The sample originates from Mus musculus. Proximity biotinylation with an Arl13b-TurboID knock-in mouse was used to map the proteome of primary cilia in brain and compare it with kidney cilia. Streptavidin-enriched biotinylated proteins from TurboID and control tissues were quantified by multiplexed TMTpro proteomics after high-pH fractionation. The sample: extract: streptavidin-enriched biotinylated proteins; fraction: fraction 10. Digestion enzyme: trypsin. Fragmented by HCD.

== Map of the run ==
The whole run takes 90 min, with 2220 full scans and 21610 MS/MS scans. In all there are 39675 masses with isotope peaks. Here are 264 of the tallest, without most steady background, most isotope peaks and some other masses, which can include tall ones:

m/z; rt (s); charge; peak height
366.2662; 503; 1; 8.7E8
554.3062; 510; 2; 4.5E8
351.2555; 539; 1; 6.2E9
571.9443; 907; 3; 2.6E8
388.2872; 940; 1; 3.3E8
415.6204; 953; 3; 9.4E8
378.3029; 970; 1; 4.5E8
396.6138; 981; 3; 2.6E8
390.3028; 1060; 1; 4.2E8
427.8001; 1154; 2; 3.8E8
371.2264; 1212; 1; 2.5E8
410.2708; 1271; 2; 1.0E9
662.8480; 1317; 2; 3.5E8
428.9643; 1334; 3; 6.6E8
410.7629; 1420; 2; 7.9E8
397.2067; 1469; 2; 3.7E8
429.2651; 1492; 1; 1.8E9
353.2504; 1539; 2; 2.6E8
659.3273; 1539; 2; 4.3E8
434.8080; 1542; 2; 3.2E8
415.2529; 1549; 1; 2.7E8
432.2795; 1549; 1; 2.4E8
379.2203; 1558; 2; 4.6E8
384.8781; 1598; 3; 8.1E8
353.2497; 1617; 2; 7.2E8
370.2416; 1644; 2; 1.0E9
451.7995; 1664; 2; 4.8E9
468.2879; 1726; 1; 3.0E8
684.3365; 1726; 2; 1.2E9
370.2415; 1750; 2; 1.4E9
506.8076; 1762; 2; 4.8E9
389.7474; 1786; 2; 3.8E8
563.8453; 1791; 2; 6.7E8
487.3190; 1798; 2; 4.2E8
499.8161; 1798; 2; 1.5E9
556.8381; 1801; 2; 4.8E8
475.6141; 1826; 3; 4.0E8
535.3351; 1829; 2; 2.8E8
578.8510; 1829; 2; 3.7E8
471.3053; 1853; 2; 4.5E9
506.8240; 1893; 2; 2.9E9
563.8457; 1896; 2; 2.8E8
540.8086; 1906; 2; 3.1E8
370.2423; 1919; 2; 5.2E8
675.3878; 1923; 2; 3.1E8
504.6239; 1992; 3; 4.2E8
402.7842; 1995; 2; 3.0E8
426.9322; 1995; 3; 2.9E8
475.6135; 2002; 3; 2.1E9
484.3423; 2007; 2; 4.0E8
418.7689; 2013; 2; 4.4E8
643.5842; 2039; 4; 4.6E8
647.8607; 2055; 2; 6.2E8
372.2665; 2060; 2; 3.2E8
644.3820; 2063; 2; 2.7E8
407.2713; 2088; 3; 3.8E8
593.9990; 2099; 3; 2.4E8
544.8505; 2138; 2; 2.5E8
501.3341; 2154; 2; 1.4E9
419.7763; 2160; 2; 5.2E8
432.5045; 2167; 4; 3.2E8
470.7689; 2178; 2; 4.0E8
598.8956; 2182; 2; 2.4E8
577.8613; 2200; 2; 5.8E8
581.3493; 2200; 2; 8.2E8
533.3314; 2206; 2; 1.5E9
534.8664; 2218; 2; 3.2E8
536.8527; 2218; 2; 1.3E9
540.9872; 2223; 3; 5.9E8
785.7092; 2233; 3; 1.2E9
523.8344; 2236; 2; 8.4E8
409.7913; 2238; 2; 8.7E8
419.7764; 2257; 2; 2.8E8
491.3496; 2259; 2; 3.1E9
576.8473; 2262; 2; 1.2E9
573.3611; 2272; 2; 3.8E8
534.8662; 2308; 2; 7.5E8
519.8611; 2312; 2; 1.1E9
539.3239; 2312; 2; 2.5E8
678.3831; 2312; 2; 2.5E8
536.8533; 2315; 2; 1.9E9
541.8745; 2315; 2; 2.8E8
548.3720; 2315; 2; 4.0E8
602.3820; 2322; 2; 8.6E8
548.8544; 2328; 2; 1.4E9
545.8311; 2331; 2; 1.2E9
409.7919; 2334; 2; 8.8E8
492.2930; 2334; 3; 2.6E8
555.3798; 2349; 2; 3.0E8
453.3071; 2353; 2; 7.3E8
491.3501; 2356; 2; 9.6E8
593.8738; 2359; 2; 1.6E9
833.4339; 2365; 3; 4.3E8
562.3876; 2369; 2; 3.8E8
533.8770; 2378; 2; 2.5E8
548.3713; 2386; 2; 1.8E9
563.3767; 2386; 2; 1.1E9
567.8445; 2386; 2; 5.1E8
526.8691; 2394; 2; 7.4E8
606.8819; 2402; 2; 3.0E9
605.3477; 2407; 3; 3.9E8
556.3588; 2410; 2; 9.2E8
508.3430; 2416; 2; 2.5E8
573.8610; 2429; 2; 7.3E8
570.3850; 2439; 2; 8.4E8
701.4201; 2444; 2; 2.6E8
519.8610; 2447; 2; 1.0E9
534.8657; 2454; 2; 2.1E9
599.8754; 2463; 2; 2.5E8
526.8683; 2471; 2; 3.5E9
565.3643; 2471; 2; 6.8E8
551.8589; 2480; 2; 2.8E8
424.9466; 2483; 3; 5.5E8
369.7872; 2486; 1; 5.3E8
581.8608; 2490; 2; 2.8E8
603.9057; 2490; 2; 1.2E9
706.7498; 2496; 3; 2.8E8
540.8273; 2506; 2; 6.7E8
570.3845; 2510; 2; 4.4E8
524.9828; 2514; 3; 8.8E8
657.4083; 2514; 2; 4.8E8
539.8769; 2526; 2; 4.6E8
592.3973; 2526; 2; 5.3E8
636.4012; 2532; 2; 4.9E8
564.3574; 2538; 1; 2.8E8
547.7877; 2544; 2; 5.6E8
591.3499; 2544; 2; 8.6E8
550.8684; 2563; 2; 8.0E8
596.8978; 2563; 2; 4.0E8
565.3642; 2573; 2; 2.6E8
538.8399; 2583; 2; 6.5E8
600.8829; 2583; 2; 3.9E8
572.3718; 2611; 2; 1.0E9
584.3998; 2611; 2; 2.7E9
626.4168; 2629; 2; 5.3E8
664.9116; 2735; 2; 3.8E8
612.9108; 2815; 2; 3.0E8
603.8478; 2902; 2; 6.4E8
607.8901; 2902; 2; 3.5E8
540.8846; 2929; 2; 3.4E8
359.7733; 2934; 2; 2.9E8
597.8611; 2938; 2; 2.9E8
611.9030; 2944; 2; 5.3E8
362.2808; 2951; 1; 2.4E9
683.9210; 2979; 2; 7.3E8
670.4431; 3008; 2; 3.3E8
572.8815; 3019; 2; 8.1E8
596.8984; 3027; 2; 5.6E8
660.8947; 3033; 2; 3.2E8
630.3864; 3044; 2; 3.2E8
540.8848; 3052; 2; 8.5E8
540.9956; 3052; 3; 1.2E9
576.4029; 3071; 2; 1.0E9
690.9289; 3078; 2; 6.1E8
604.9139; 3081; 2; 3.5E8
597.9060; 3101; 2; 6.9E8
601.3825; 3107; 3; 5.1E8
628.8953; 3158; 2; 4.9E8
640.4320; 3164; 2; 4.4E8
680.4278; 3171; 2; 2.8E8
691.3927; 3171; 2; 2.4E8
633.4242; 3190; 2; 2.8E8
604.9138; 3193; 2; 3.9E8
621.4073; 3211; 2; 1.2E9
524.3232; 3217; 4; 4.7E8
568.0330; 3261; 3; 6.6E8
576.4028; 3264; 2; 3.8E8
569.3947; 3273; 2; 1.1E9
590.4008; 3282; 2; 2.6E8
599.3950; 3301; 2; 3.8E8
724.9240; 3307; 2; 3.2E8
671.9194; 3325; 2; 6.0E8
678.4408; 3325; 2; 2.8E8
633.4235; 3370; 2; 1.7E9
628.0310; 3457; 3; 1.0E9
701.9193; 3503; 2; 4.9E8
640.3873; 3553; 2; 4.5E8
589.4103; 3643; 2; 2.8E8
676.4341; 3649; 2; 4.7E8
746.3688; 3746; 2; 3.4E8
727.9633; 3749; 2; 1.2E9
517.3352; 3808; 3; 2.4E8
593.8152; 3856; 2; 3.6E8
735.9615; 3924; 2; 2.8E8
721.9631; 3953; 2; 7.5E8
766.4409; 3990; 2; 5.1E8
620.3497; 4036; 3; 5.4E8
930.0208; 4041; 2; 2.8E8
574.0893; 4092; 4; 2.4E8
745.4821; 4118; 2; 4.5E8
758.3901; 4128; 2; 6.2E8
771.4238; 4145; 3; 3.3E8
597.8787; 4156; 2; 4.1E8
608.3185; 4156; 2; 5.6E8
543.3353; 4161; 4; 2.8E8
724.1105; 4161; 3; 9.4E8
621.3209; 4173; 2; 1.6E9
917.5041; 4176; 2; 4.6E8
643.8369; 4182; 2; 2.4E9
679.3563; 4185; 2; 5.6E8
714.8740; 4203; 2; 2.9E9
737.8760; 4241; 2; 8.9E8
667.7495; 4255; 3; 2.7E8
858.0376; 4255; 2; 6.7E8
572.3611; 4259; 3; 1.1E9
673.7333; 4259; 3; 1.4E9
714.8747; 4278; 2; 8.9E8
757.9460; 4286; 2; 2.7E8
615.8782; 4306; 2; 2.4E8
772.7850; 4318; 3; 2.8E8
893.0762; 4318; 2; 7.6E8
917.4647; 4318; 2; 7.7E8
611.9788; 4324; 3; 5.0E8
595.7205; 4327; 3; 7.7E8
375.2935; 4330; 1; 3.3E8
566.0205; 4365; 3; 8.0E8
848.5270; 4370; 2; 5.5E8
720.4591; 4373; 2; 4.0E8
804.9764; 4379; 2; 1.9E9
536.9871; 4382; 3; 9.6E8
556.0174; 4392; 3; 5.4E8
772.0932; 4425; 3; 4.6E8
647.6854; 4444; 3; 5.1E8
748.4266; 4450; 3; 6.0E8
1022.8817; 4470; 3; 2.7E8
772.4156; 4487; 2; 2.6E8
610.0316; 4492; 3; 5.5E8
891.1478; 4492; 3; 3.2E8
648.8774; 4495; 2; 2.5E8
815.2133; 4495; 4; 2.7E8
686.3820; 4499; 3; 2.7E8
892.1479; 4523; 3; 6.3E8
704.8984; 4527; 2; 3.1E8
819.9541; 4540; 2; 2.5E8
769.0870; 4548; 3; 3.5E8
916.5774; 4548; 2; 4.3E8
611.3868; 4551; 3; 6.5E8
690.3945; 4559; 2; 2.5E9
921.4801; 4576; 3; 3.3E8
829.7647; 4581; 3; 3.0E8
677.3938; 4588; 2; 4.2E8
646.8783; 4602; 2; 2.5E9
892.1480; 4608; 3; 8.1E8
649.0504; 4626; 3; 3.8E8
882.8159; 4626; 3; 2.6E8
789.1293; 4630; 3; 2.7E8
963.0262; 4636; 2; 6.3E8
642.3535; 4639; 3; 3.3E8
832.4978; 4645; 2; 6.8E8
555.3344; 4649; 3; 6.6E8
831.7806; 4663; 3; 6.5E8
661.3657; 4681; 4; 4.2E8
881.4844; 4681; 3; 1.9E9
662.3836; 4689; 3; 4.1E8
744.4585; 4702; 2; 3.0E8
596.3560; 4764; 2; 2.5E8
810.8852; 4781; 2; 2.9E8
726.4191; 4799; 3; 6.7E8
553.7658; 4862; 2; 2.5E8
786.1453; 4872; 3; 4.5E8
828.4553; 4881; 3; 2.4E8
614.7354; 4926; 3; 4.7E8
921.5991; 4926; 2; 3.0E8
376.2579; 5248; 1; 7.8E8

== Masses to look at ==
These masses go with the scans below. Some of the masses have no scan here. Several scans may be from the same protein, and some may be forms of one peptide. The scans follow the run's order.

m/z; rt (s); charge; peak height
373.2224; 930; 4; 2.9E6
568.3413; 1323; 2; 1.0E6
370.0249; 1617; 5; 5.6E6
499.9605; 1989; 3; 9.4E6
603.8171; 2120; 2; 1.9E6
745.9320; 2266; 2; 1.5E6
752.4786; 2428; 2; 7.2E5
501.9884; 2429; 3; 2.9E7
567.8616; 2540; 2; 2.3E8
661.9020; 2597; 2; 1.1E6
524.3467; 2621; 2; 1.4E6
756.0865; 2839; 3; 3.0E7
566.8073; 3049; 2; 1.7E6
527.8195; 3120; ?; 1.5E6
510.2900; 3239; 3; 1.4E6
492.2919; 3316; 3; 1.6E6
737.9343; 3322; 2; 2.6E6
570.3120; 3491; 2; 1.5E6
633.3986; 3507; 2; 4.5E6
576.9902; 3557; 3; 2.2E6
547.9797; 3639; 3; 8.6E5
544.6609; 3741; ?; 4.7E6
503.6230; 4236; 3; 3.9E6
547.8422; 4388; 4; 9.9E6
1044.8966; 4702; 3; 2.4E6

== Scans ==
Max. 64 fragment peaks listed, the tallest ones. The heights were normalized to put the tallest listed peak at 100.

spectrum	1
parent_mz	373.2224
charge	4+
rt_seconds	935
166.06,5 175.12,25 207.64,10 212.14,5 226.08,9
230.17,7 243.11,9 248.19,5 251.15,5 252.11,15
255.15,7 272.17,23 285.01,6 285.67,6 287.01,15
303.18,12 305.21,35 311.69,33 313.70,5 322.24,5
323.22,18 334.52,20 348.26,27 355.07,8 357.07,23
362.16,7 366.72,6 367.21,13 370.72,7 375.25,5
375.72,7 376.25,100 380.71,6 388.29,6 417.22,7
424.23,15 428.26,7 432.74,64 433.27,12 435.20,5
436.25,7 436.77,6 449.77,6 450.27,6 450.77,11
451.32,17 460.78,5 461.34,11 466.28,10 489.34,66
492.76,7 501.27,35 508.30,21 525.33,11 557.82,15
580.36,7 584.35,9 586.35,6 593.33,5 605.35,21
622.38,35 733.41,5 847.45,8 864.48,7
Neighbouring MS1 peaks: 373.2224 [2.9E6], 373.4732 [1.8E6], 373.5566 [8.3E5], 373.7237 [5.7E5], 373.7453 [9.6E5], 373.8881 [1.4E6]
Proposed peptide: [TMTpro]-ALHNQPPRPR (prob. 99%)
Source protein: Ubiquitin-like modifier-activating enzyme 1 (Uba1, Q02053)
Assigned peaks:
mz,ion
175.12,y1+
243.11,internal-NQ
251.15,internal-LH
252.11,internal-HN
255.15,y2-NH3+
272.17,y2+
303.18,y5-NH3++
305.21,cleaved tag
311.69,y5++
313.70,b3++
334.52,y8+++
348.26,a1+
367.21,y6-NH3++
370.72,b4++
375.72,y6++
376.25,b1+
424.23,y7-NH3++
432.74,y7++
461.34,a2+
489.34,b2+
492.76,y8-NH3++
501.27,y8++
508.30,y4-NH3+
525.33,y4+
557.82,y9++
605.35,y5-NH3+
622.38,y5+
733.41,y6-NH3+
847.45,y7-NH3+
864.48,y7+

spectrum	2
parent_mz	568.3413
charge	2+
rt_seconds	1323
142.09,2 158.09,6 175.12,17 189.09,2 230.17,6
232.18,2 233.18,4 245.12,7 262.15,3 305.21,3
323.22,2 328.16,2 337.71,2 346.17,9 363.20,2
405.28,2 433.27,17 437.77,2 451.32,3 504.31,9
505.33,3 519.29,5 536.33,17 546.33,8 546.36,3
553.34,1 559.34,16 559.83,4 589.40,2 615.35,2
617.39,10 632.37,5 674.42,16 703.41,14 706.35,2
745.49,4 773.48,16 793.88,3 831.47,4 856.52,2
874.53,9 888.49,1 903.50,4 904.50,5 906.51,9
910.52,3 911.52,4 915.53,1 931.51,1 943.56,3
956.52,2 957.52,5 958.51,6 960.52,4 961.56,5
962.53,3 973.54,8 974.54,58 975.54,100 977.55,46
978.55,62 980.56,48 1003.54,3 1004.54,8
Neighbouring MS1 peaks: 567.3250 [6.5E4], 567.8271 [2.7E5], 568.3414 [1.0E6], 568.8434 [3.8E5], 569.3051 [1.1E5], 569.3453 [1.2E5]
Proposed peptide: [TMTpro]-QALGVTSR (prob. 99%)
Source protein: Mitochondrial adenyl nucleotide antiporter SLC25A23 (Slc25a23, Q6GQS1)
Assigned peaks:
mz,ion
158.09,y1-NH3+
175.12,y1+
245.12,y2-NH3+
262.15,y2+
305.21,cleaved tag
346.17,y3-NH3+
363.20,y3+
405.28,a1+
433.27,b1+
504.31,b2+
519.29,y5+
559.34,precursor-H2O++
559.83,precursor-NH3++
589.40,a3+
615.35,y6-NH3+
617.39,b3+
632.37,y6+
674.42,b4+
703.41,y7+
745.49,a5+
773.48,b5+
856.52,b6-H2O+
874.53,b6+
943.56,b7-H2O+
961.56,b7+

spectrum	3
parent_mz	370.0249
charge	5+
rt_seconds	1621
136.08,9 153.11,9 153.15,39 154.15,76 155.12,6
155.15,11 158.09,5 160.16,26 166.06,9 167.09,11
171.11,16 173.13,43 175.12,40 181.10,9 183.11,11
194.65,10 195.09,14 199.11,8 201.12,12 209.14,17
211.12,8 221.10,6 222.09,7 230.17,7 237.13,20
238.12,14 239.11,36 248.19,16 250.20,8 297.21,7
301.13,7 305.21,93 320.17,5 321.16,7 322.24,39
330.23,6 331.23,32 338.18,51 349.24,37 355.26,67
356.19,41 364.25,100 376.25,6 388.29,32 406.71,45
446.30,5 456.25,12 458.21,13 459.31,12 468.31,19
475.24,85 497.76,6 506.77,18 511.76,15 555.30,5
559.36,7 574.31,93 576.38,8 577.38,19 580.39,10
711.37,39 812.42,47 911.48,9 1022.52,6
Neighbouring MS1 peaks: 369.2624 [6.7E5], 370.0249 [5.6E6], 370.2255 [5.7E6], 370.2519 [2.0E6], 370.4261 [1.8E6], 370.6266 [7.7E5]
Proposed peptide: [TMTpro]-K[TMTpro]PTVTHVHYR (prob. 99%)
Source protein: Acyl-CoA:lysophosphatidylglycerol acyltransferase 1 (Lpgat1, Q91YX5)
Assigned peaks:
mz,ion
136.08,imm. Y
158.09,y1-NH3+
175.12,y1+
238.12,y3++
305.21,cleaved tag
320.17,y2-H2O+
321.16,y2-NH3+
338.18,y2+
356.19,y5++
406.71,y6++
456.25,y7++
458.21,y3-NH3+
459.31,b3-H2O++
468.31,b3++
475.24,y3+
497.76,y8-H2O++
506.77,y8++
555.30,y9++
559.36,b5-H2O++
574.31,y4+
711.37,y5+
812.42,y6+
911.48,y7+

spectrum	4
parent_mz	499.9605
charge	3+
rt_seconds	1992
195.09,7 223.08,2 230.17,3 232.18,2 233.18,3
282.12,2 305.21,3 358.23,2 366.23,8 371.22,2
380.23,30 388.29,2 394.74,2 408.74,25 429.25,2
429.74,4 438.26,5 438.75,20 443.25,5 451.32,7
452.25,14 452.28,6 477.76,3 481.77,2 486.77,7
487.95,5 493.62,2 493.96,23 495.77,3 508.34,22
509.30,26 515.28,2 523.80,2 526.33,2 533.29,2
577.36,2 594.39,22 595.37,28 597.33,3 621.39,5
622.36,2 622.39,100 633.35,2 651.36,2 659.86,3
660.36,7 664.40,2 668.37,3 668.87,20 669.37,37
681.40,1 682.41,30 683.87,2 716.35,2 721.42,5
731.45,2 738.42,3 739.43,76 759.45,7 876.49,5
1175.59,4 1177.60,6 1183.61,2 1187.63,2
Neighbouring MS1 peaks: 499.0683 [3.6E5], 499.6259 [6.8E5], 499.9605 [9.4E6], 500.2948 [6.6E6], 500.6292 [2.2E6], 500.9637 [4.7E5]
Proposed peptide: [TMTpro]-FGLHGSSGK[TMTpro] (prob. 99%)
Source protein: Exocyst complex component 1 (Exoc1, Q5PPR2)
Assigned peaks:
mz,ion
195.09,internal-HG
282.12,internal-HGS
305.21,cleaved tag
371.22,b4-H2O++
380.23,b4++
408.74,b5++
429.74,y6-H2O++
438.75,y6++
443.25,b6-H2O++
451.32,y1+
452.25,b6++
452.28,b1+
486.77,b7-H2O++
493.96,precursor-H2O+++
495.77,b7++
508.34,y2+
509.30,b2+
515.28,b8-H2O++
523.80,y8++
577.36,y3-H2O+
594.39,a3+
595.37,y3+
622.39,b3+
664.40,y4-H2O+
682.41,y4+
721.42,y5-H2O+
731.45,a4+
739.43,y5+
759.45,b4+
876.49,y6+

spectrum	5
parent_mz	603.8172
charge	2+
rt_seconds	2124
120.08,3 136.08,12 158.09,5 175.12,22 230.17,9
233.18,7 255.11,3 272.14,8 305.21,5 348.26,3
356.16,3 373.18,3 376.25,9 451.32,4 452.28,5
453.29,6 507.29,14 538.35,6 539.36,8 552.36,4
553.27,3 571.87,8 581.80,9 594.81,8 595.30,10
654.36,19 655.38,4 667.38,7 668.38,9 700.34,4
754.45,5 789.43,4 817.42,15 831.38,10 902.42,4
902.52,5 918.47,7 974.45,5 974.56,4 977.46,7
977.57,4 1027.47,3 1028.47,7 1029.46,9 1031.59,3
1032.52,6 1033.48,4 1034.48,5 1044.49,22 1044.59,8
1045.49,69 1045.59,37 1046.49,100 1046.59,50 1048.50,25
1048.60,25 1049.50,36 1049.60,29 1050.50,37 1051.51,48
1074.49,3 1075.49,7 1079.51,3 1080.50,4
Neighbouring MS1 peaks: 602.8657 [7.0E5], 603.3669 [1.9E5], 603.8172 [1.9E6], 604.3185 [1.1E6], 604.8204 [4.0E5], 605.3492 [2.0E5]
Proposed peptide: [TMTpro]-AMFYTNR (prob. 99%)
Source protein: Adenylyl cyclase-associated protein 1 (Cap1, P40124)
Assigned peaks:
mz,ion
120.08,imm. F
136.08,imm. Y
158.09,y1-NH3+
175.12,y1+
272.14,y2-NH3+
305.21,cleaved tag
348.26,a1+
373.18,y3-NH3+
376.25,b1+
507.29,b2+
553.27,y4+
594.81,precursor-H2O++
595.30,precursor-NH3++
654.36,b3+
700.34,y5+
789.43,a4+
817.42,b4+
831.38,y6+
918.47,b5+
1032.52,b6+

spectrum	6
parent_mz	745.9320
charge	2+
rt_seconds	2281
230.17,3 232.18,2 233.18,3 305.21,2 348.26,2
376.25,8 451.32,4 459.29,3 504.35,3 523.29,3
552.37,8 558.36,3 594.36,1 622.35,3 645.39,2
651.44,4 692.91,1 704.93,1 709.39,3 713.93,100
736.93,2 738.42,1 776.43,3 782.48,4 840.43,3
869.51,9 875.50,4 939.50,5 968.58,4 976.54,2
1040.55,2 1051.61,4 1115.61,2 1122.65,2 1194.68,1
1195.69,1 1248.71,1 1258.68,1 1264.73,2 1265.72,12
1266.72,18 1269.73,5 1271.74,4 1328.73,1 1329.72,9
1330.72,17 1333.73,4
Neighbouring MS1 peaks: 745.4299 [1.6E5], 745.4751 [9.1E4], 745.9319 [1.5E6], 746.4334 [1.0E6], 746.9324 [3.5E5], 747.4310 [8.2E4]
Proposed peptide: [TMTpro]-AM[Oxidation]VSMVTK[TMTpro] (prob. 99%)
Source protein: Ubiquitin-like modifier-activating enzyme 1 (Uba1, Q02053)
Assigned peaks:
mz,ion
305.21,cleaved tag
348.26,a1+
376.25,b1+
451.32,y1+
459.29,b2-CH4SO+
523.29,b2+
552.37,y2+
558.36,b3-CH4SO+
594.36,a3+
622.35,b3+
645.39,b4-CH4SO+
651.44,y3+
709.39,b4+
713.93,precursor-CH4SO++
736.93,precursor-H2O++
776.43,b5-CH4SO+
782.48,y4+
840.43,b5+
869.51,y5+
875.50,b6-CH4SO+
939.50,b6+
968.58,y6+
976.54,b7-CH4SO+
1040.55,b7+
1051.61,y7-CH4SO+
1115.61,y7+

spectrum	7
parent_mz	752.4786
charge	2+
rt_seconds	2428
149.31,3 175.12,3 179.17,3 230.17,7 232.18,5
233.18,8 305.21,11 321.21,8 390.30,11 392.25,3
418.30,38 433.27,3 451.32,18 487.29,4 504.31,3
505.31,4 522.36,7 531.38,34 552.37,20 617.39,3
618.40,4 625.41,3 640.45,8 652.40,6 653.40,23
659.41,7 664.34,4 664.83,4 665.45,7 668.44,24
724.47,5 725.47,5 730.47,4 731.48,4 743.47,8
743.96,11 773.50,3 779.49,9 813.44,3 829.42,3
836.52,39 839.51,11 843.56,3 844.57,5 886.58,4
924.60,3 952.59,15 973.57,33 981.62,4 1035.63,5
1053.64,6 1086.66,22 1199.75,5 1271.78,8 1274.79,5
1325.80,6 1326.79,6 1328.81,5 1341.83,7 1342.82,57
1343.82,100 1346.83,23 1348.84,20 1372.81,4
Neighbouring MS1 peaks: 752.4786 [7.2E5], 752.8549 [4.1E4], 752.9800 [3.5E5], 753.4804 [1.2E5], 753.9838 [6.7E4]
Proposed peptide: [TMTpro]-LLHGNITK[TMTpro] (prob. 99%)
Source protein: Insulin-degrading enzyme (Ide, Q9JHR7)
Assigned peaks:
mz,ion
305.21,cleaved tag
390.30,a1+
418.30,b1+
451.32,y1+
487.29,y6++
531.38,b2+
552.37,y2+
640.45,a3+
665.45,y3+
668.44,b3+
725.47,b4+
743.47,precursor-H2O++
743.96,precursor-NH3++
779.49,y4+
836.52,y5+
839.51,b5+
924.60,a6+
952.59,b6+
973.57,y6+
1035.63,b7-H2O+
1053.64,b7+
1086.66,y7+

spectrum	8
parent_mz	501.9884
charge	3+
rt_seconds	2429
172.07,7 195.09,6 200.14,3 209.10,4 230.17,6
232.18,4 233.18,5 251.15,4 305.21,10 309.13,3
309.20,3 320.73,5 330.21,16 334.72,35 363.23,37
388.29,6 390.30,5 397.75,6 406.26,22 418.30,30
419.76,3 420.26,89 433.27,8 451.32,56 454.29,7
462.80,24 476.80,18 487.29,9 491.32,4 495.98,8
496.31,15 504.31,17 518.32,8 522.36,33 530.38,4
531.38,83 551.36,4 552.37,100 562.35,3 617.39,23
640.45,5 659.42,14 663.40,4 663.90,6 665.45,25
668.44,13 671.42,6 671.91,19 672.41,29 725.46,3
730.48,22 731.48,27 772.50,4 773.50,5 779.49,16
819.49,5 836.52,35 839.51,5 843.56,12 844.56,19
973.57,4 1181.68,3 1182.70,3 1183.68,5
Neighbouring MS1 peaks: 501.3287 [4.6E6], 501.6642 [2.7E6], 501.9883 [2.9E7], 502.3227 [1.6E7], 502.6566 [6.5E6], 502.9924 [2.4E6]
The same neutral mass as scan 7, in a different charge state and at about the same time. The peaks in common include that scan's b5+, y1+, y2+, y3+, y4+, y5+, y6+ and y6++.
Proposed peptide: [TMTpro]-LLHGNITK[TMTpro] (prob. 99%)
Source protein: Insulin-degrading enzyme (Ide, Q9JHR7)
Assigned peaks:
mz,ion
172.07,internal-GN
195.09,internal-HG
251.15,internal-LH
305.21,cleaved tag
309.13,internal-HGN
334.72,b3++
363.23,b4++
390.30,a1+
418.30,b1+
420.26,b5++
451.32,y1+
476.80,b6++
487.29,y6++
495.98,precursor-H2O+++
496.31,precursor-NH3+++
518.32,b7-H2O++
531.38,b2+
552.37,y2+
640.45,a3+
665.45,y3+
668.44,b3+
725.46,b4+
779.49,y4+
819.49,y5-NH3+
836.52,y5+
839.51,b5+
973.57,y6+

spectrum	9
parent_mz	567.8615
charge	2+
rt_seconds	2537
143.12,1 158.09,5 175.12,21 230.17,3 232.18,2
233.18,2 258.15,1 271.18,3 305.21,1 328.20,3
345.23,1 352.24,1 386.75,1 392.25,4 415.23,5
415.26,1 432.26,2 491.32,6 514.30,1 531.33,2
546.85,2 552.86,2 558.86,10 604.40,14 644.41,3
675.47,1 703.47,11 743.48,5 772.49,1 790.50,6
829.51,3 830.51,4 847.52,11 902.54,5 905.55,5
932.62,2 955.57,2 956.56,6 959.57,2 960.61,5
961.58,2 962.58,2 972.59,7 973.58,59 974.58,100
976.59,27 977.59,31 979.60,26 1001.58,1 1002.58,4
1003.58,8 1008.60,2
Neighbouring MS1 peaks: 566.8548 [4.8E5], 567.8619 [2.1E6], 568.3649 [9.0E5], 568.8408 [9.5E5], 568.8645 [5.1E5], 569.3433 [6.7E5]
Proposed peptide: [TMTpro]-SVLVSGLR (prob. 99%)
Source protein: Ubiquitin-like modifier-activating enzyme 1 (Uba1, Q02053)
Assigned peaks:
mz,ion
158.09,y1-NH3+
175.12,y1+
258.15,internal-SGL
271.18,y2-NH3+
305.21,cleaved tag
328.20,y3-NH3+
345.23,y3+
392.25,b1+
415.23,y4-NH3+
432.26,y4+
491.32,b2+
514.30,y5-NH3+
531.33,y5+
558.86,precursor-H2O++
604.40,b3+
644.41,y6+
675.47,a4+
703.47,b4+
743.48,y7+
772.49,b5-H2O+
790.50,b5+
829.51,b6-H2O+
847.52,b6+
932.62,a7+
960.61,b7+

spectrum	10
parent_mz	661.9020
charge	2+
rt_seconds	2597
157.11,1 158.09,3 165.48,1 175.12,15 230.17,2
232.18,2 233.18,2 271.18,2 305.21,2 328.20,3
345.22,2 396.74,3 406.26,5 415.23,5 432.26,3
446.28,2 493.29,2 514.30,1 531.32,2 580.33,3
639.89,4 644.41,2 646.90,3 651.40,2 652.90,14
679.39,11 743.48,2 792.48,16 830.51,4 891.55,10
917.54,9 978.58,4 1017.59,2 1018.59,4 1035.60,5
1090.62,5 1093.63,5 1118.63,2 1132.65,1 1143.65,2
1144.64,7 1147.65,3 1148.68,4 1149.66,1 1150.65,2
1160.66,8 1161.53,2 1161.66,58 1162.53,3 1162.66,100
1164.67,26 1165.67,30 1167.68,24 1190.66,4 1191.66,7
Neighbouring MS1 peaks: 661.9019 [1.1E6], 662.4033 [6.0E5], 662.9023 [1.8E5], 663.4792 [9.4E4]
Against scan 9, this peptide measures about 188.08 Da heavier. The peaks in common include scan 9's y1+, y3+, y4+, y5+, y6+ and y7+. Shifted by that mass: that scan's b1+ to 580.33 (b3+ here), b2+ to 679.39 (b4+ here), b3+ to 792.48 (b5+ here), b4+ to 891.55 (b6+ here), b5+ to 978.58 (b7+ here).
Proposed peptide: [TMTpro]-TSSVLVSGLR (prob. 99%)
Source protein: Ubiquitin-like modifier-activating enzyme 1 (Uba1, Q02053)
Assigned peaks:
mz,ion
157.11,y1-H2O+
158.09,y1-NH3+
175.12,y1+
271.18,y2-NH3+
305.21,cleaved tag
328.20,y3-NH3+
345.22,y3+
406.26,b1+
415.23,y4-NH3+
432.26,y4+
493.29,b2+
514.30,y5-NH3+
531.32,y5+
580.33,b3+
644.41,y6+
651.40,a4+
652.90,precursor-H2O++
679.39,b4+
743.48,y7+
792.48,b5+
830.51,y8+
891.55,b6+
917.54,y9+
978.58,b7+
1017.59,b8-H2O+
1035.60,b8+
1148.68,b9+

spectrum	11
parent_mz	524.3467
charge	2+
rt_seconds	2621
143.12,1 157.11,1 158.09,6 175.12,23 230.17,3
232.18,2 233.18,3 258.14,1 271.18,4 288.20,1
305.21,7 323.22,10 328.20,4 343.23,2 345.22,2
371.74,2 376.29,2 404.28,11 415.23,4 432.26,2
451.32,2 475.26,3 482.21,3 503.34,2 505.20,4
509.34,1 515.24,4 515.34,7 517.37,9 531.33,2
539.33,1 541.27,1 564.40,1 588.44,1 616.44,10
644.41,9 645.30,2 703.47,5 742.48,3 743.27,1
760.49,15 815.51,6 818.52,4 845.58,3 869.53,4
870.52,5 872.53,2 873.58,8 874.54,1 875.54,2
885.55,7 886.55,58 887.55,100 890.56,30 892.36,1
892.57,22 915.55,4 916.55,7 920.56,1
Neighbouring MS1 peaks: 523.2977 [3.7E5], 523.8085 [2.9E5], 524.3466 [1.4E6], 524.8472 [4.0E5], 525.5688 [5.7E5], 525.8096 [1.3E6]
Relative to scan 9, this peptide measures about 87.03 Da lighter. Shared peaks include that scan's y1+, y3+, y4+, y5+ and y6+. Shifted by that mass: scan 9's b2+ to 404.28 (b1+ here), b3+ to 517.37 (b2+ here), b4+ to 616.44 (b3+ here), b5+ to 703.47 (b4+ here), b6+ to 760.49 (b5+ here).
Proposed peptide: [TMTpro]-VLVSGLR (prob. 99%)
Source protein: Ubiquitin-like modifier-activating enzyme 1 (Uba1, Q02053)
Assigned peaks:
mz,ion
157.11,y1-H2O+
158.09,y1-NH3+
175.12,y1+
258.14,internal-SGL
271.18,y2-NH3+
288.20,y2+
305.21,cleaved tag
328.20,y3-NH3+
345.22,y3+
376.29,a1+
404.28,b1+
415.23,y4-NH3+
432.26,y4+
515.34,precursor-H2O++
517.37,b2+
531.33,y5+
588.44,a3+
616.44,b3+
644.41,y6+
703.47,b4+
742.48,b5-H2O+
760.49,b5+
845.58,a6+
873.58,b6+

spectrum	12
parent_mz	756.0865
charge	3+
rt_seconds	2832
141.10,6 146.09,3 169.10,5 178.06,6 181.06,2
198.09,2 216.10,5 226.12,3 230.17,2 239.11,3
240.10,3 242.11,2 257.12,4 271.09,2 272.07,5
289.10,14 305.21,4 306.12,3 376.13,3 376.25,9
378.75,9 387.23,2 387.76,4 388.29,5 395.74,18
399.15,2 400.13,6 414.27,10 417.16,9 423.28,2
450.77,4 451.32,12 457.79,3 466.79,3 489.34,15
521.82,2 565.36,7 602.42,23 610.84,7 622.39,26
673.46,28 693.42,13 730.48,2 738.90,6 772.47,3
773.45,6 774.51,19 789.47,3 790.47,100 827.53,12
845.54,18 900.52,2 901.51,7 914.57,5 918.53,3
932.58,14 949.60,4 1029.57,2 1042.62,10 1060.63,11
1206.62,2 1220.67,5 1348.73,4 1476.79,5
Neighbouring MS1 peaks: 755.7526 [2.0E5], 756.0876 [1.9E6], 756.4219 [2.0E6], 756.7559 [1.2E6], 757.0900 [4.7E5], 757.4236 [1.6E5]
Proposed peptide: [TMTpro]-ALLATASQC[Carbamidomethyl]QQPAGNK[TMTpro] (prob. 99%)
Source protein: Adenylyl cyclase-associated protein 1 (Cap1, P40124)
Assigned peaks:
mz,ion
141.10,internal-PA-CO
169.10,internal-PA
198.09,internal-SQ-H2O
216.10,internal-SQ
226.12,internal-QP
257.12,internal-QQ
289.10,internal-QC[Carbamidomethyl]
305.21,cleaved tag
376.13,internal-SQC[Carbamidomethyl]
376.25,b1+
387.23,y5-NH3++
395.74,y5++
417.16,internal-QC[Carbamidomethyl]Q
451.32,y1+
489.34,b2+
565.36,y2+
602.42,b3+
622.39,y3+
673.46,b4+
693.42,y4+
773.45,y5-NH3+
774.51,b5+
790.47,y5+
827.53,b6-H2O+
845.54,b6+
901.51,y6-NH3+
914.57,b7-H2O+
918.53,y6+
932.58,b7+
1029.57,y7-NH3+
1042.62,b8-H2O+
1060.63,b8+
1206.62,y8+
1220.67,b9+
1348.73,b10+
1476.79,b11+

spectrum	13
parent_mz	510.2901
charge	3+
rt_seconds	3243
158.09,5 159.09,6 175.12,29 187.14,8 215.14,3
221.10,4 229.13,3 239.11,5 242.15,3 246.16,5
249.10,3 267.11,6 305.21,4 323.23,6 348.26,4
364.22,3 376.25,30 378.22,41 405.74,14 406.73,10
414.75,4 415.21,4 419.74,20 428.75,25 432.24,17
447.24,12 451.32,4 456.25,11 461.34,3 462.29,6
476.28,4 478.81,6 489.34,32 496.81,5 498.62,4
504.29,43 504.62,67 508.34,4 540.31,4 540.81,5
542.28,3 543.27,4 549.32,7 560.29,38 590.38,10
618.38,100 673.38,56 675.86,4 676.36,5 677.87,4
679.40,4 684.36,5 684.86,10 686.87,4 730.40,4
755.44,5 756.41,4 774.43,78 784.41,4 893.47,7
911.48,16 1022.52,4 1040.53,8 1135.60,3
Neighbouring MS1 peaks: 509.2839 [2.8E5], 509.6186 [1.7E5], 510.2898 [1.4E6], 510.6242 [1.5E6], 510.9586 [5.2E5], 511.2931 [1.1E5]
Proposed peptide: [TMTpro]-AIEHTLQWAR (prob. 99%)
Source protein: Ubiquitin-like modifier-activating enzyme 1 (Uba1, Q02053) (or a close relative)
Assigned peaks:
mz,ion
158.09,y1-NH3+
159.09,imm. W
175.12,y1+
187.14,internal-TL-CO
215.14,internal-TL
221.10,internal-HT-H2O
229.13,y2-NH3+
239.11,internal-HT
242.15,internal-LQ
246.16,y2+
249.10,internal-EH-H2O
267.11,internal-EH
305.21,cleaved tag
348.26,a1+
376.25,b1+
378.22,b4++
415.21,y3-NH3+
419.74,b5-H2O++
428.75,b5++
432.24,y3+
447.24,y7-H2O++
456.25,y7++
461.34,a2+
476.28,b6-H2O++
489.34,b2+
504.29,precursor-H2O+++
504.62,precursor-H2O+++ isotope
540.31,b7-H2O++
540.81,b7-H2O++ isotope
542.28,y4-H2O+
543.27,y4-NH3+
549.32,b7++
560.29,y4+
590.38,a3+
618.38,b3+
673.38,y5+
755.44,b4+
756.41,y6-H2O+
774.43,y6+
893.47,y7-H2O+
911.48,y7+
1022.52,y8-H2O+
1040.53,y8+
1135.60,y9-H2O+

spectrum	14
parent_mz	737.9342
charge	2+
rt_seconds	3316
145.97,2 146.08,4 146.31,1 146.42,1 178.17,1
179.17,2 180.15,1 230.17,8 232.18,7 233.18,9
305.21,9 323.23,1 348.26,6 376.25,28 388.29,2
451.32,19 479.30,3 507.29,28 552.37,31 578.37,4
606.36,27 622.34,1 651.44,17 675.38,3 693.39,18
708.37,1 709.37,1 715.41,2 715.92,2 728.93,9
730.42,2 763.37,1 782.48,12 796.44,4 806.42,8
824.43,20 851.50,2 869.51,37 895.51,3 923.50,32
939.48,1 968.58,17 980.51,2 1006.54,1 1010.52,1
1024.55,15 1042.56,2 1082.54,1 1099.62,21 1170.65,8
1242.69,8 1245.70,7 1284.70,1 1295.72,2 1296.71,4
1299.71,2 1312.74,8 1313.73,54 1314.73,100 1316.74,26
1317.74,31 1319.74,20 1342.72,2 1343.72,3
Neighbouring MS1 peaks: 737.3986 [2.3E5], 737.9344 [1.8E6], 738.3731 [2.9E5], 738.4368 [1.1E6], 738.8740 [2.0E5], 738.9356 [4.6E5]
Compared with scan 6, this peptide measures about 16.00 Da lighter. The peaks in common include that scan's b1+, y1+, y2+, y3+, y4+, y5+ and y6+. Shifted by that mass: that scan's b2+ to 507.29, b3+ to 606.36, b4+ to 693.39, b5+ to 824.43, b6+ to 923.50.
Proposed peptide: [TMTpro]-AMVSMVTK[TMTpro] (prob. 99%)
Source protein: Ubiquitin-like modifier-activating enzyme 1 (Uba1, Q02053)
Assigned peaks:
mz,ion
305.21,cleaved tag
348.26,a1+
376.25,b1+
451.32,y1+
479.30,a2+
507.29,b2+
552.37,y2+
578.37,a3+
606.36,b3+
651.44,y3+
675.38,b4-H2O+
693.39,b4+
728.93,precursor-H2O++
782.48,y4+
796.44,a5+
806.42,b5-H2O+
824.43,b5+
851.50,y5-H2O+
869.51,y5+
895.51,a6+
923.50,b6+
968.58,y6+
1006.54,b7-H2O+
1024.55,b7+
1099.62,y7+

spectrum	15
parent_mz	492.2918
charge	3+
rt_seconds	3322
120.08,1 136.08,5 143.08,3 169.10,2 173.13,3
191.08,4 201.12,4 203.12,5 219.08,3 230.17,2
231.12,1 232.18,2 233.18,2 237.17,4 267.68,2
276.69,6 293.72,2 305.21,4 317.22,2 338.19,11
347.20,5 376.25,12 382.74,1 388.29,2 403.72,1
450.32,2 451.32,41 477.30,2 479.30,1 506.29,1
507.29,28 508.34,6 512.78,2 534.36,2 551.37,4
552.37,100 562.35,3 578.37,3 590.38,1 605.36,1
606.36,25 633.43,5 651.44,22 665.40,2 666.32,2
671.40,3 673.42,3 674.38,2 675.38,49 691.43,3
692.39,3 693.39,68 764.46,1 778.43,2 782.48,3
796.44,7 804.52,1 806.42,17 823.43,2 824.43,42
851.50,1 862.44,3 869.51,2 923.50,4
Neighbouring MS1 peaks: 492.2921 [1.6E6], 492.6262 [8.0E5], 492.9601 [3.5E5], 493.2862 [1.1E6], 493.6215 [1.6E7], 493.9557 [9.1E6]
The same neutral mass as scan 14, at another charge and at about the same time. Recurring here: scan 14's b4+, b5+, b6+, y1+, y2+, y3+, y4+ and y5+.
Proposed peptide: [TMTpro]-AMVSMVTK[TMTpro] (prob. 99%)
Source protein: Ubiquitin-like modifier-activating enzyme 1 (Uba1, Q02053)
Assigned peaks:
mz,ion
173.13,internal-VT-CO
191.08,internal-SM-CO
201.12,internal-VT
203.12,internal-MV-CO
219.08,internal-SM
231.12,internal-MV
267.68,y2-H2O++
276.69,y2++
305.21,cleaved tag
317.22,y3-H2O++
376.25,b1+
382.74,y4-H2O++
451.32,y1+
479.30,a2+
507.29,b2+
534.36,y2-H2O+
552.37,y2+
578.37,a3+
606.36,b3+
633.43,y3-H2O+
651.44,y3+
665.40,a4+
675.38,b4-H2O+
693.39,b4+
764.46,y4-H2O+
782.48,y4+
796.44,a5+
806.42,b5-H2O+
824.43,b5+
851.50,y5-H2O+
869.51,y5+
923.50,b6+

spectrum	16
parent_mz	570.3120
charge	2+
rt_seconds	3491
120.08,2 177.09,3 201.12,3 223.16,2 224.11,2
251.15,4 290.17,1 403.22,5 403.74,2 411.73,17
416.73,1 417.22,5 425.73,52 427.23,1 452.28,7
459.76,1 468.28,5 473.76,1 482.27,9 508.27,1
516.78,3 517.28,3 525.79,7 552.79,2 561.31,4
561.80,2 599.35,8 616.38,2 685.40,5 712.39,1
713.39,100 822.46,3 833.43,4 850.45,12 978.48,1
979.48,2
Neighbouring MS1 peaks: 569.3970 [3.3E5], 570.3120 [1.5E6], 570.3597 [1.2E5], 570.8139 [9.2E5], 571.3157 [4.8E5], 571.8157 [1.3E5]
Proposed peptide: [TMTpro]-FFNHLSA (prob. 99%)
Source protein: Adenylyl cyclase-associated protein 1 (Cap1, P40124)
Assigned peaks:
mz,ion
120.08,imm. F
177.09,y2+
201.12,internal-LS
223.16,internal-HL-CO
251.15,internal-HL
290.17,y3+
416.73,b4-H2O++
417.22,b4-NH3++
425.73,b4++
427.23,y4+
452.28,b1+
473.76,b5-NH3++
482.27,b5++
516.78,b6-H2O++
517.28,b6-NH3++
525.79,b6++
561.31,precursor-H2O++
561.80,precursor-NH3++
599.35,b2+
685.40,a3+
713.39,b3+
822.46,a4+
833.43,b4-NH3+
850.45,b4+

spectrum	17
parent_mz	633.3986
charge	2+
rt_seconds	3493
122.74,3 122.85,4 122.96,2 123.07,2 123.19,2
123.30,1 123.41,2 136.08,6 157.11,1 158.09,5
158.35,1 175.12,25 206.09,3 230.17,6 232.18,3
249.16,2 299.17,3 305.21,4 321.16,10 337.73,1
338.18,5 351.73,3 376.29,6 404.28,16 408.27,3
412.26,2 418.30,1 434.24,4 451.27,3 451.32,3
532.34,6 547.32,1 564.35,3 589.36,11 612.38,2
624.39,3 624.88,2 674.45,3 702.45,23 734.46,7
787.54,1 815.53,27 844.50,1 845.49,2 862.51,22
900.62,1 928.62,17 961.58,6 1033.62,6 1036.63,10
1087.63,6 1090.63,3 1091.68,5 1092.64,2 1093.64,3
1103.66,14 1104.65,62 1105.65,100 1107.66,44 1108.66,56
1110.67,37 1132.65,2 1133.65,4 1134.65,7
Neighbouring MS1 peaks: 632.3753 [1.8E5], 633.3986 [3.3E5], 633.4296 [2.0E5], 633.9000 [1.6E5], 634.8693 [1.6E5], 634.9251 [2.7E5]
Proposed peptide: [TMTpro]-VQGIIIYR (prob. 99%)
Source protein: ADP/ATP translocase 2 (Slc25a5, P51881) (or a close relative)
Assigned peaks:
mz,ion
136.08,imm. Y
157.11,y1-H2O+
158.09,y1-NH3+
175.12,y1+
299.17,internal-QGI
305.21,cleaved tag
321.16,y2-NH3+
338.18,y2+
376.29,a1+
404.28,b1+
412.26,internal-QGII
434.24,y3-NH3+
451.27,y3+
532.34,b2+
547.32,y4-NH3+
564.35,y4+
589.36,b3+
624.39,precursor-H2O++
624.88,precursor-NH3++
674.45,a4+
702.45,b4+
734.46,y6+
787.54,a5+
815.53,b5+
845.49,y7-NH3+
862.51,y7+
900.62,a6+
928.62,b6+
1091.68,b7+

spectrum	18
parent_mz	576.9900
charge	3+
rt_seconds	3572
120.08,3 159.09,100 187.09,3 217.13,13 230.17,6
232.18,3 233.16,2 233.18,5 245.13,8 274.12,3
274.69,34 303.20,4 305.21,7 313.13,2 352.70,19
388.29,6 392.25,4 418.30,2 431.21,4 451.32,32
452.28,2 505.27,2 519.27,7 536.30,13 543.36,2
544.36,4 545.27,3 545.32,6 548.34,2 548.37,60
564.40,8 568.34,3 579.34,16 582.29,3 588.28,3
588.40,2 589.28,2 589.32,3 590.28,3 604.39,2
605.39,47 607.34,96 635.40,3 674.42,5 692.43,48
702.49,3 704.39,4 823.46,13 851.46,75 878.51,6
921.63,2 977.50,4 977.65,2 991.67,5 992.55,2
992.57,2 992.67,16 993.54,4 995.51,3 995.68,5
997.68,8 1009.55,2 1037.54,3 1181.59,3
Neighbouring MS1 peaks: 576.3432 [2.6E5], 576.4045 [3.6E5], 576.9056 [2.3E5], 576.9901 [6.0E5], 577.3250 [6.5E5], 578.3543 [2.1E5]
Proposed peptide: [TMTpro]-SSGAPFWSGPK[TMTpro] (prob. 99%)
Source protein: Ubiquitin-like modifier-activating enzyme 1 (Uba1, Q02053)
Assigned peaks:
mz,ion
120.08,imm. F
159.09,imm. W
217.13,internal-PF-CO
245.13,internal-PF
274.12,internal-WS
274.69,y2++
303.20,y3++
305.21,cleaved tag
392.25,b1+
431.21,internal-PFW
451.32,y1+
536.30,b3+
548.37,y2+
579.34,a4+
589.32,b4-H2O+
605.39,y3+
607.34,b4+
674.42,y4-H2O+
692.43,y4+
704.39,b5+
823.46,a6+
851.46,b6+
878.51,y5+
1009.55,a7+
1037.54,b7+
1181.59,b9+

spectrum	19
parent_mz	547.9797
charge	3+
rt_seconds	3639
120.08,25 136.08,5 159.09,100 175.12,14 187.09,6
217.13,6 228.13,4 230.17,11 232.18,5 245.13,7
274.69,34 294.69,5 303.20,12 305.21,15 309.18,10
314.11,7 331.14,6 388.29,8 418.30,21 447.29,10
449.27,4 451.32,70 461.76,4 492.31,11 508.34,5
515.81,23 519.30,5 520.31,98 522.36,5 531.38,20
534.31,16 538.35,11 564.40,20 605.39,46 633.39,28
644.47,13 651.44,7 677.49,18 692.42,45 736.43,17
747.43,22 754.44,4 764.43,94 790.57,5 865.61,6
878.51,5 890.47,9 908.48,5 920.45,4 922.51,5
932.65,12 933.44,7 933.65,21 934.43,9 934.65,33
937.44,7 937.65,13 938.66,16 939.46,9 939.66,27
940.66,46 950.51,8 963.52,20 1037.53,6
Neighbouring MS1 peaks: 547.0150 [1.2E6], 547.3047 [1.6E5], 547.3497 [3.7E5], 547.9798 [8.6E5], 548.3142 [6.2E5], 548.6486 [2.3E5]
Against scan 18, this peptide measures about 87.03 Da lighter. Recurring here: scan 18's y1+, y2++, y3+, y3++, y4+ and y5+. Shifted by that mass: scan 18's b3+ to 449.27 (b2+ here), b4+ to 520.31 (b3+ here), b6+ to 764.43 (b5+ here), b7+ to 950.51 (b6+ here).
Proposed peptide: [TMTpro]-SGAPFWSGPK[TMTpro] (prob. 99%)
Source protein: Ubiquitin-like modifier-activating enzyme 1 (Uba1, Q02053)
Assigned peaks:
mz,ion
120.08,imm. F
159.09,imm. W
217.13,internal-PF-CO
245.13,internal-PF
274.69,y2++
294.69,y3-NH3++
303.20,y3++
305.21,cleaved tag
331.14,internal-WSG
449.27,b2+
451.32,y1+
492.31,a3+
520.31,b3+
605.39,y3+
692.42,y4+
736.43,a5+
764.43,b5+
878.51,y5+
922.51,a6+
950.51,b6+
1037.53,b7+

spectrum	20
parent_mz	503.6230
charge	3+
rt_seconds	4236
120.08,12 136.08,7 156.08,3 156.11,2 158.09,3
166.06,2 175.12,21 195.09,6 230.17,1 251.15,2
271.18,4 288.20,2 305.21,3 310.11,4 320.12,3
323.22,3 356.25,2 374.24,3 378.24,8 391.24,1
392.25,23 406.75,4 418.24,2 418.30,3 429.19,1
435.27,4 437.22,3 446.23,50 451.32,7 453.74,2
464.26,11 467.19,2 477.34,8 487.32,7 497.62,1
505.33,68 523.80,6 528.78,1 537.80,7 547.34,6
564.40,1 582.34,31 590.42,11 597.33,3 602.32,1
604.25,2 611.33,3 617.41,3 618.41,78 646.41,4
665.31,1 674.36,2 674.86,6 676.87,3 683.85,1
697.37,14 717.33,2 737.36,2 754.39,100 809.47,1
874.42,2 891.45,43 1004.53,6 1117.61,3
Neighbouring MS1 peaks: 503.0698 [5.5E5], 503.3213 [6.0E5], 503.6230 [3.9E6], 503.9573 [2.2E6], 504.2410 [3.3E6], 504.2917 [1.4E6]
Proposed peptide: [TMTpro]-SLIHGDFFIR (prob. 99%)
Source protein: Acyl-CoA:lysophosphatidylglycerol acyltransferase 1 (Lpgat1, Q91YX5)
Assigned peaks:
mz,ion
120.08,imm. F
158.09,y1-NH3+
175.12,y1+
195.09,internal-HG
251.15,internal-IH
271.18,y2-NH3+
288.20,y2+
305.21,cleaved tag
310.11,internal-HGD
320.12,internal-GDF
378.24,b4++
392.25,b1+
406.75,b5++
418.24,y3-NH3+
435.27,y3+
437.22,y7-H2O++
446.23,y7++
464.26,b6++
467.19,internal-GDFF
477.34,a2+
487.32,b2-H2O+
497.62,precursor-H2O+++
505.33,b2+
537.80,b7++
582.34,y4+
590.42,a3+
611.33,b8++
618.41,b3+
697.37,y5+
737.36,y6-NH3+
754.39,y6+
874.42,y7-NH3+
891.45,y7+
1004.53,y8+
1117.61,y9+

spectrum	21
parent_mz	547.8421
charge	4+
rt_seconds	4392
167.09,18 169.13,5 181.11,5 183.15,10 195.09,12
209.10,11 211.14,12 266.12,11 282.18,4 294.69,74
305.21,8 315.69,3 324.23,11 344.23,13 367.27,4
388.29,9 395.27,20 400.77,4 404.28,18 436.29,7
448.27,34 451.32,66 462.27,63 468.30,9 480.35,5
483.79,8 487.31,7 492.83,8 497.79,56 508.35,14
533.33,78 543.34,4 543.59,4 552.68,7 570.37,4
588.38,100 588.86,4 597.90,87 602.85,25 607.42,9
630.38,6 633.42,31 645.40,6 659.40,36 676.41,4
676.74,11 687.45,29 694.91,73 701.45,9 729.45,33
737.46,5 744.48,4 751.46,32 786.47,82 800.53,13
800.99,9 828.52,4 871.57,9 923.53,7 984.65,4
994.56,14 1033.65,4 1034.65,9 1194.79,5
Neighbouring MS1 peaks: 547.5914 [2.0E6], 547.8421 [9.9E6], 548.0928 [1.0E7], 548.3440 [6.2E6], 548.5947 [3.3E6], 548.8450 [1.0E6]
Proposed peptide: [TMTpro]-VEPVGHAPLLALVHK[TMTpro] (prob. 99%)
Source protein: E3 ubiquitin-protein ligase TRIP12 (Trip12, G5E870)
Assigned peaks:
mz,ion
167.09,internal-GH-CO
181.11,internal-HA-CO
183.15,internal-PL-CO
195.09,internal-GH
209.10,internal-HA
211.14,internal-PL
266.12,internal-GHA
282.18,internal-APL
294.69,y2++
305.21,cleaved tag
324.23,internal-PLL
344.23,y3++
395.27,internal-APLL
400.77,y4++
404.28,b1+
436.29,y5++
451.32,y1+
462.27,b6++
468.30,y10+++
487.31,y11+++
492.83,y6++
497.79,b7++
508.35,internal-PLLAL
533.33,b2+
543.34,precursor-H2O++++
543.59,precursor-NH3++++
552.68,y13+++
570.37,y2-H2O+
588.38,y2+
597.90,y8++
602.85,b9++
607.42,internal-PLLALV
630.38,b3+
633.42,y9++
659.40,b10++
687.45,y3+
694.91,b11++
701.45,a4+
729.45,b4+
751.46,b12++
786.47,b5+
800.53,y4+
800.99,b13++
828.52,y13++
871.57,y5+
923.53,b6+
984.65,y6+
994.56,b7+
1194.79,y8+

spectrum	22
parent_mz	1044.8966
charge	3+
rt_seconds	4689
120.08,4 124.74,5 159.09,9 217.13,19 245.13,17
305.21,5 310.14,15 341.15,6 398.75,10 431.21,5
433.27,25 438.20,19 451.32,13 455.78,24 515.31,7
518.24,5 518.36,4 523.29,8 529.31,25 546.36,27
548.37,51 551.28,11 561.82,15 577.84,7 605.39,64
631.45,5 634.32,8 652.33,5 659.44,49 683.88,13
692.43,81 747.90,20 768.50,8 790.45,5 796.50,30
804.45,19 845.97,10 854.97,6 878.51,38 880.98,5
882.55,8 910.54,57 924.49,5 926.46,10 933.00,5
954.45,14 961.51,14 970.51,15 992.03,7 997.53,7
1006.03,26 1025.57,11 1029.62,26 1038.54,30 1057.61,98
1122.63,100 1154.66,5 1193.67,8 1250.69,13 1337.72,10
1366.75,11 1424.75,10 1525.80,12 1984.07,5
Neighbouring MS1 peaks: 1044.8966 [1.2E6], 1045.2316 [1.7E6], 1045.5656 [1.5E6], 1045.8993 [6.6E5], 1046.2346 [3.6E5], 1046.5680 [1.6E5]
Against scan 18, the neutral mass is about 1403.72 Da heavier. Shared peaks include that scan's y1+, y2+, y3+, y4+ and y5+.
Proposed peptide: [TMTpro]-QLLHNFPPDQLTSSGAPFWSGPK[TMTpro] (prob. 99%)
Source protein: Ubiquitin-like modifier-activating enzyme 1 (Uba1, Q02053)
Assigned peaks:
mz,ion
120.08,imm. F
159.09,imm. W
217.13,internal-FP-CO
245.13,internal-FP
305.21,cleaved tag
310.14,internal-PPD
341.15,internal-PDQ
398.75,b4++
431.21,internal-PFW
433.27,b1+
438.20,internal-PPDQ
451.32,y1+
455.78,b5++
518.24,internal-PFWS
518.36,a2+
529.31,b6++
546.36,b2+
548.37,y2+
551.28,internal-PPDQL
561.82,y7++
577.84,b7++
605.39,y3+
631.45,a3+
652.33,internal-PPDQLT
659.44,b3+
683.88,b9++
692.43,y4+
747.90,b10++
768.50,a4+
796.50,b4+
804.45,b11++
845.97,b12-H2O++
854.97,b12++
878.51,y5+
882.55,a5+
910.54,b5+
933.00,b14-H2O++
961.51,b15-H2O++
970.51,b15++
997.53,b16-NH3++
1006.03,b16++
1025.57,y6+
1029.62,a6+
1038.54,y17++
1057.61,b6+
1122.63,y7+
1154.66,b7+
1193.67,y8+
1250.69,y9+
1337.72,y10+
1366.75,b9+
1424.75,y11+
1525.80,y12+

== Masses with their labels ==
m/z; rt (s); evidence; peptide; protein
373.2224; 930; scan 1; [TMTpro]-ALHNQPPRPR; Uba1
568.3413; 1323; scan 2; [TMTpro]-QALGVTSR; Slc25a23
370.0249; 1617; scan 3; [TMTpro]-K[TMTpro]PTVTHVHYR; Lpgat1
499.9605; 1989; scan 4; [TMTpro]-FGLHGSSGK[TMTpro]; Exoc1
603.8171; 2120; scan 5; [TMTpro]-AMFYTNR; Cap1
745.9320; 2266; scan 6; [TMTpro]-AM[Oxidation]VSMVTK[TMTpro]; Uba1
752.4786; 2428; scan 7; [TMTpro]-LLHGNITK[TMTpro]; Ide
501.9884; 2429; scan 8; [TMTpro]-LLHGNITK[TMTpro]; Ide
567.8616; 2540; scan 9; [TMTpro]-SVLVSGLR; Uba1
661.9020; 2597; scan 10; [TMTpro]-TSSVLVSGLR; Uba1
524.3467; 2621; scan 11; [TMTpro]-VLVSGLR; Uba1
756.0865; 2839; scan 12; [TMTpro]-ALLATASQC[Carbamidomethyl]QQPAGNK[TMTpro]; Cap1
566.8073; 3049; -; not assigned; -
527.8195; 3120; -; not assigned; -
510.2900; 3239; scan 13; [TMTpro]-AIEHTLQWAR; Uba1 (or a close relative)
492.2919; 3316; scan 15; [TMTpro]-AMVSMVTK[TMTpro]; Uba1
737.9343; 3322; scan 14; [TMTpro]-AMVSMVTK[TMTpro]; Uba1
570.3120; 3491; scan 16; [TMTpro]-FFNHLSA; Cap1
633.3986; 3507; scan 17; [TMTpro]-VQGIIIYR; Slc25a5 (or a close relative)
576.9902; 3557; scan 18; [TMTpro]-SSGAPFWSGPK[TMTpro]; Uba1
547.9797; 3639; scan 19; [TMTpro]-SGAPFWSGPK[TMTpro]; Uba1
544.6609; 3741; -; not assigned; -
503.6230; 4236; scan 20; [TMTpro]-SLIHGDFFIR; Lpgat1
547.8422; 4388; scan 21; [TMTpro]-VEPVGHAPLLALVHK[TMTpro]; Trip12
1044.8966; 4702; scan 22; [TMTpro]-QLLHNFPPDQLTSSGAPFWSGPK[TMTpro]; Uba1

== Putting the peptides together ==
- Scans 1, 6, 9, 10, 11, 13, 14, 15, 18, 19 and 22: 9 peptides of Ubiquitin-like modifier-activating enzyme 1 (Uba1, Q02053). These scans cover residues 72-81, 219-226, 341-350, 640-649 and 724-746 of its 1058 residues. 1 of the peptides could also come from a close relative.
- Scans 3 and 20: 2 peptides of Acyl-CoA:lysophosphatidylglycerol acyltransferase 1 (Lpgat1, Q91YX5). These scans cover residues 141-150 and 276-285 of its 370 residues.
- Scans 5, 12 and 16: 3 peptides of Adenylyl cyclase-associated protein 1 (Cap1, P40124). These scans cover residues 84-99, 126-132 and 160-166 of its 474 residues.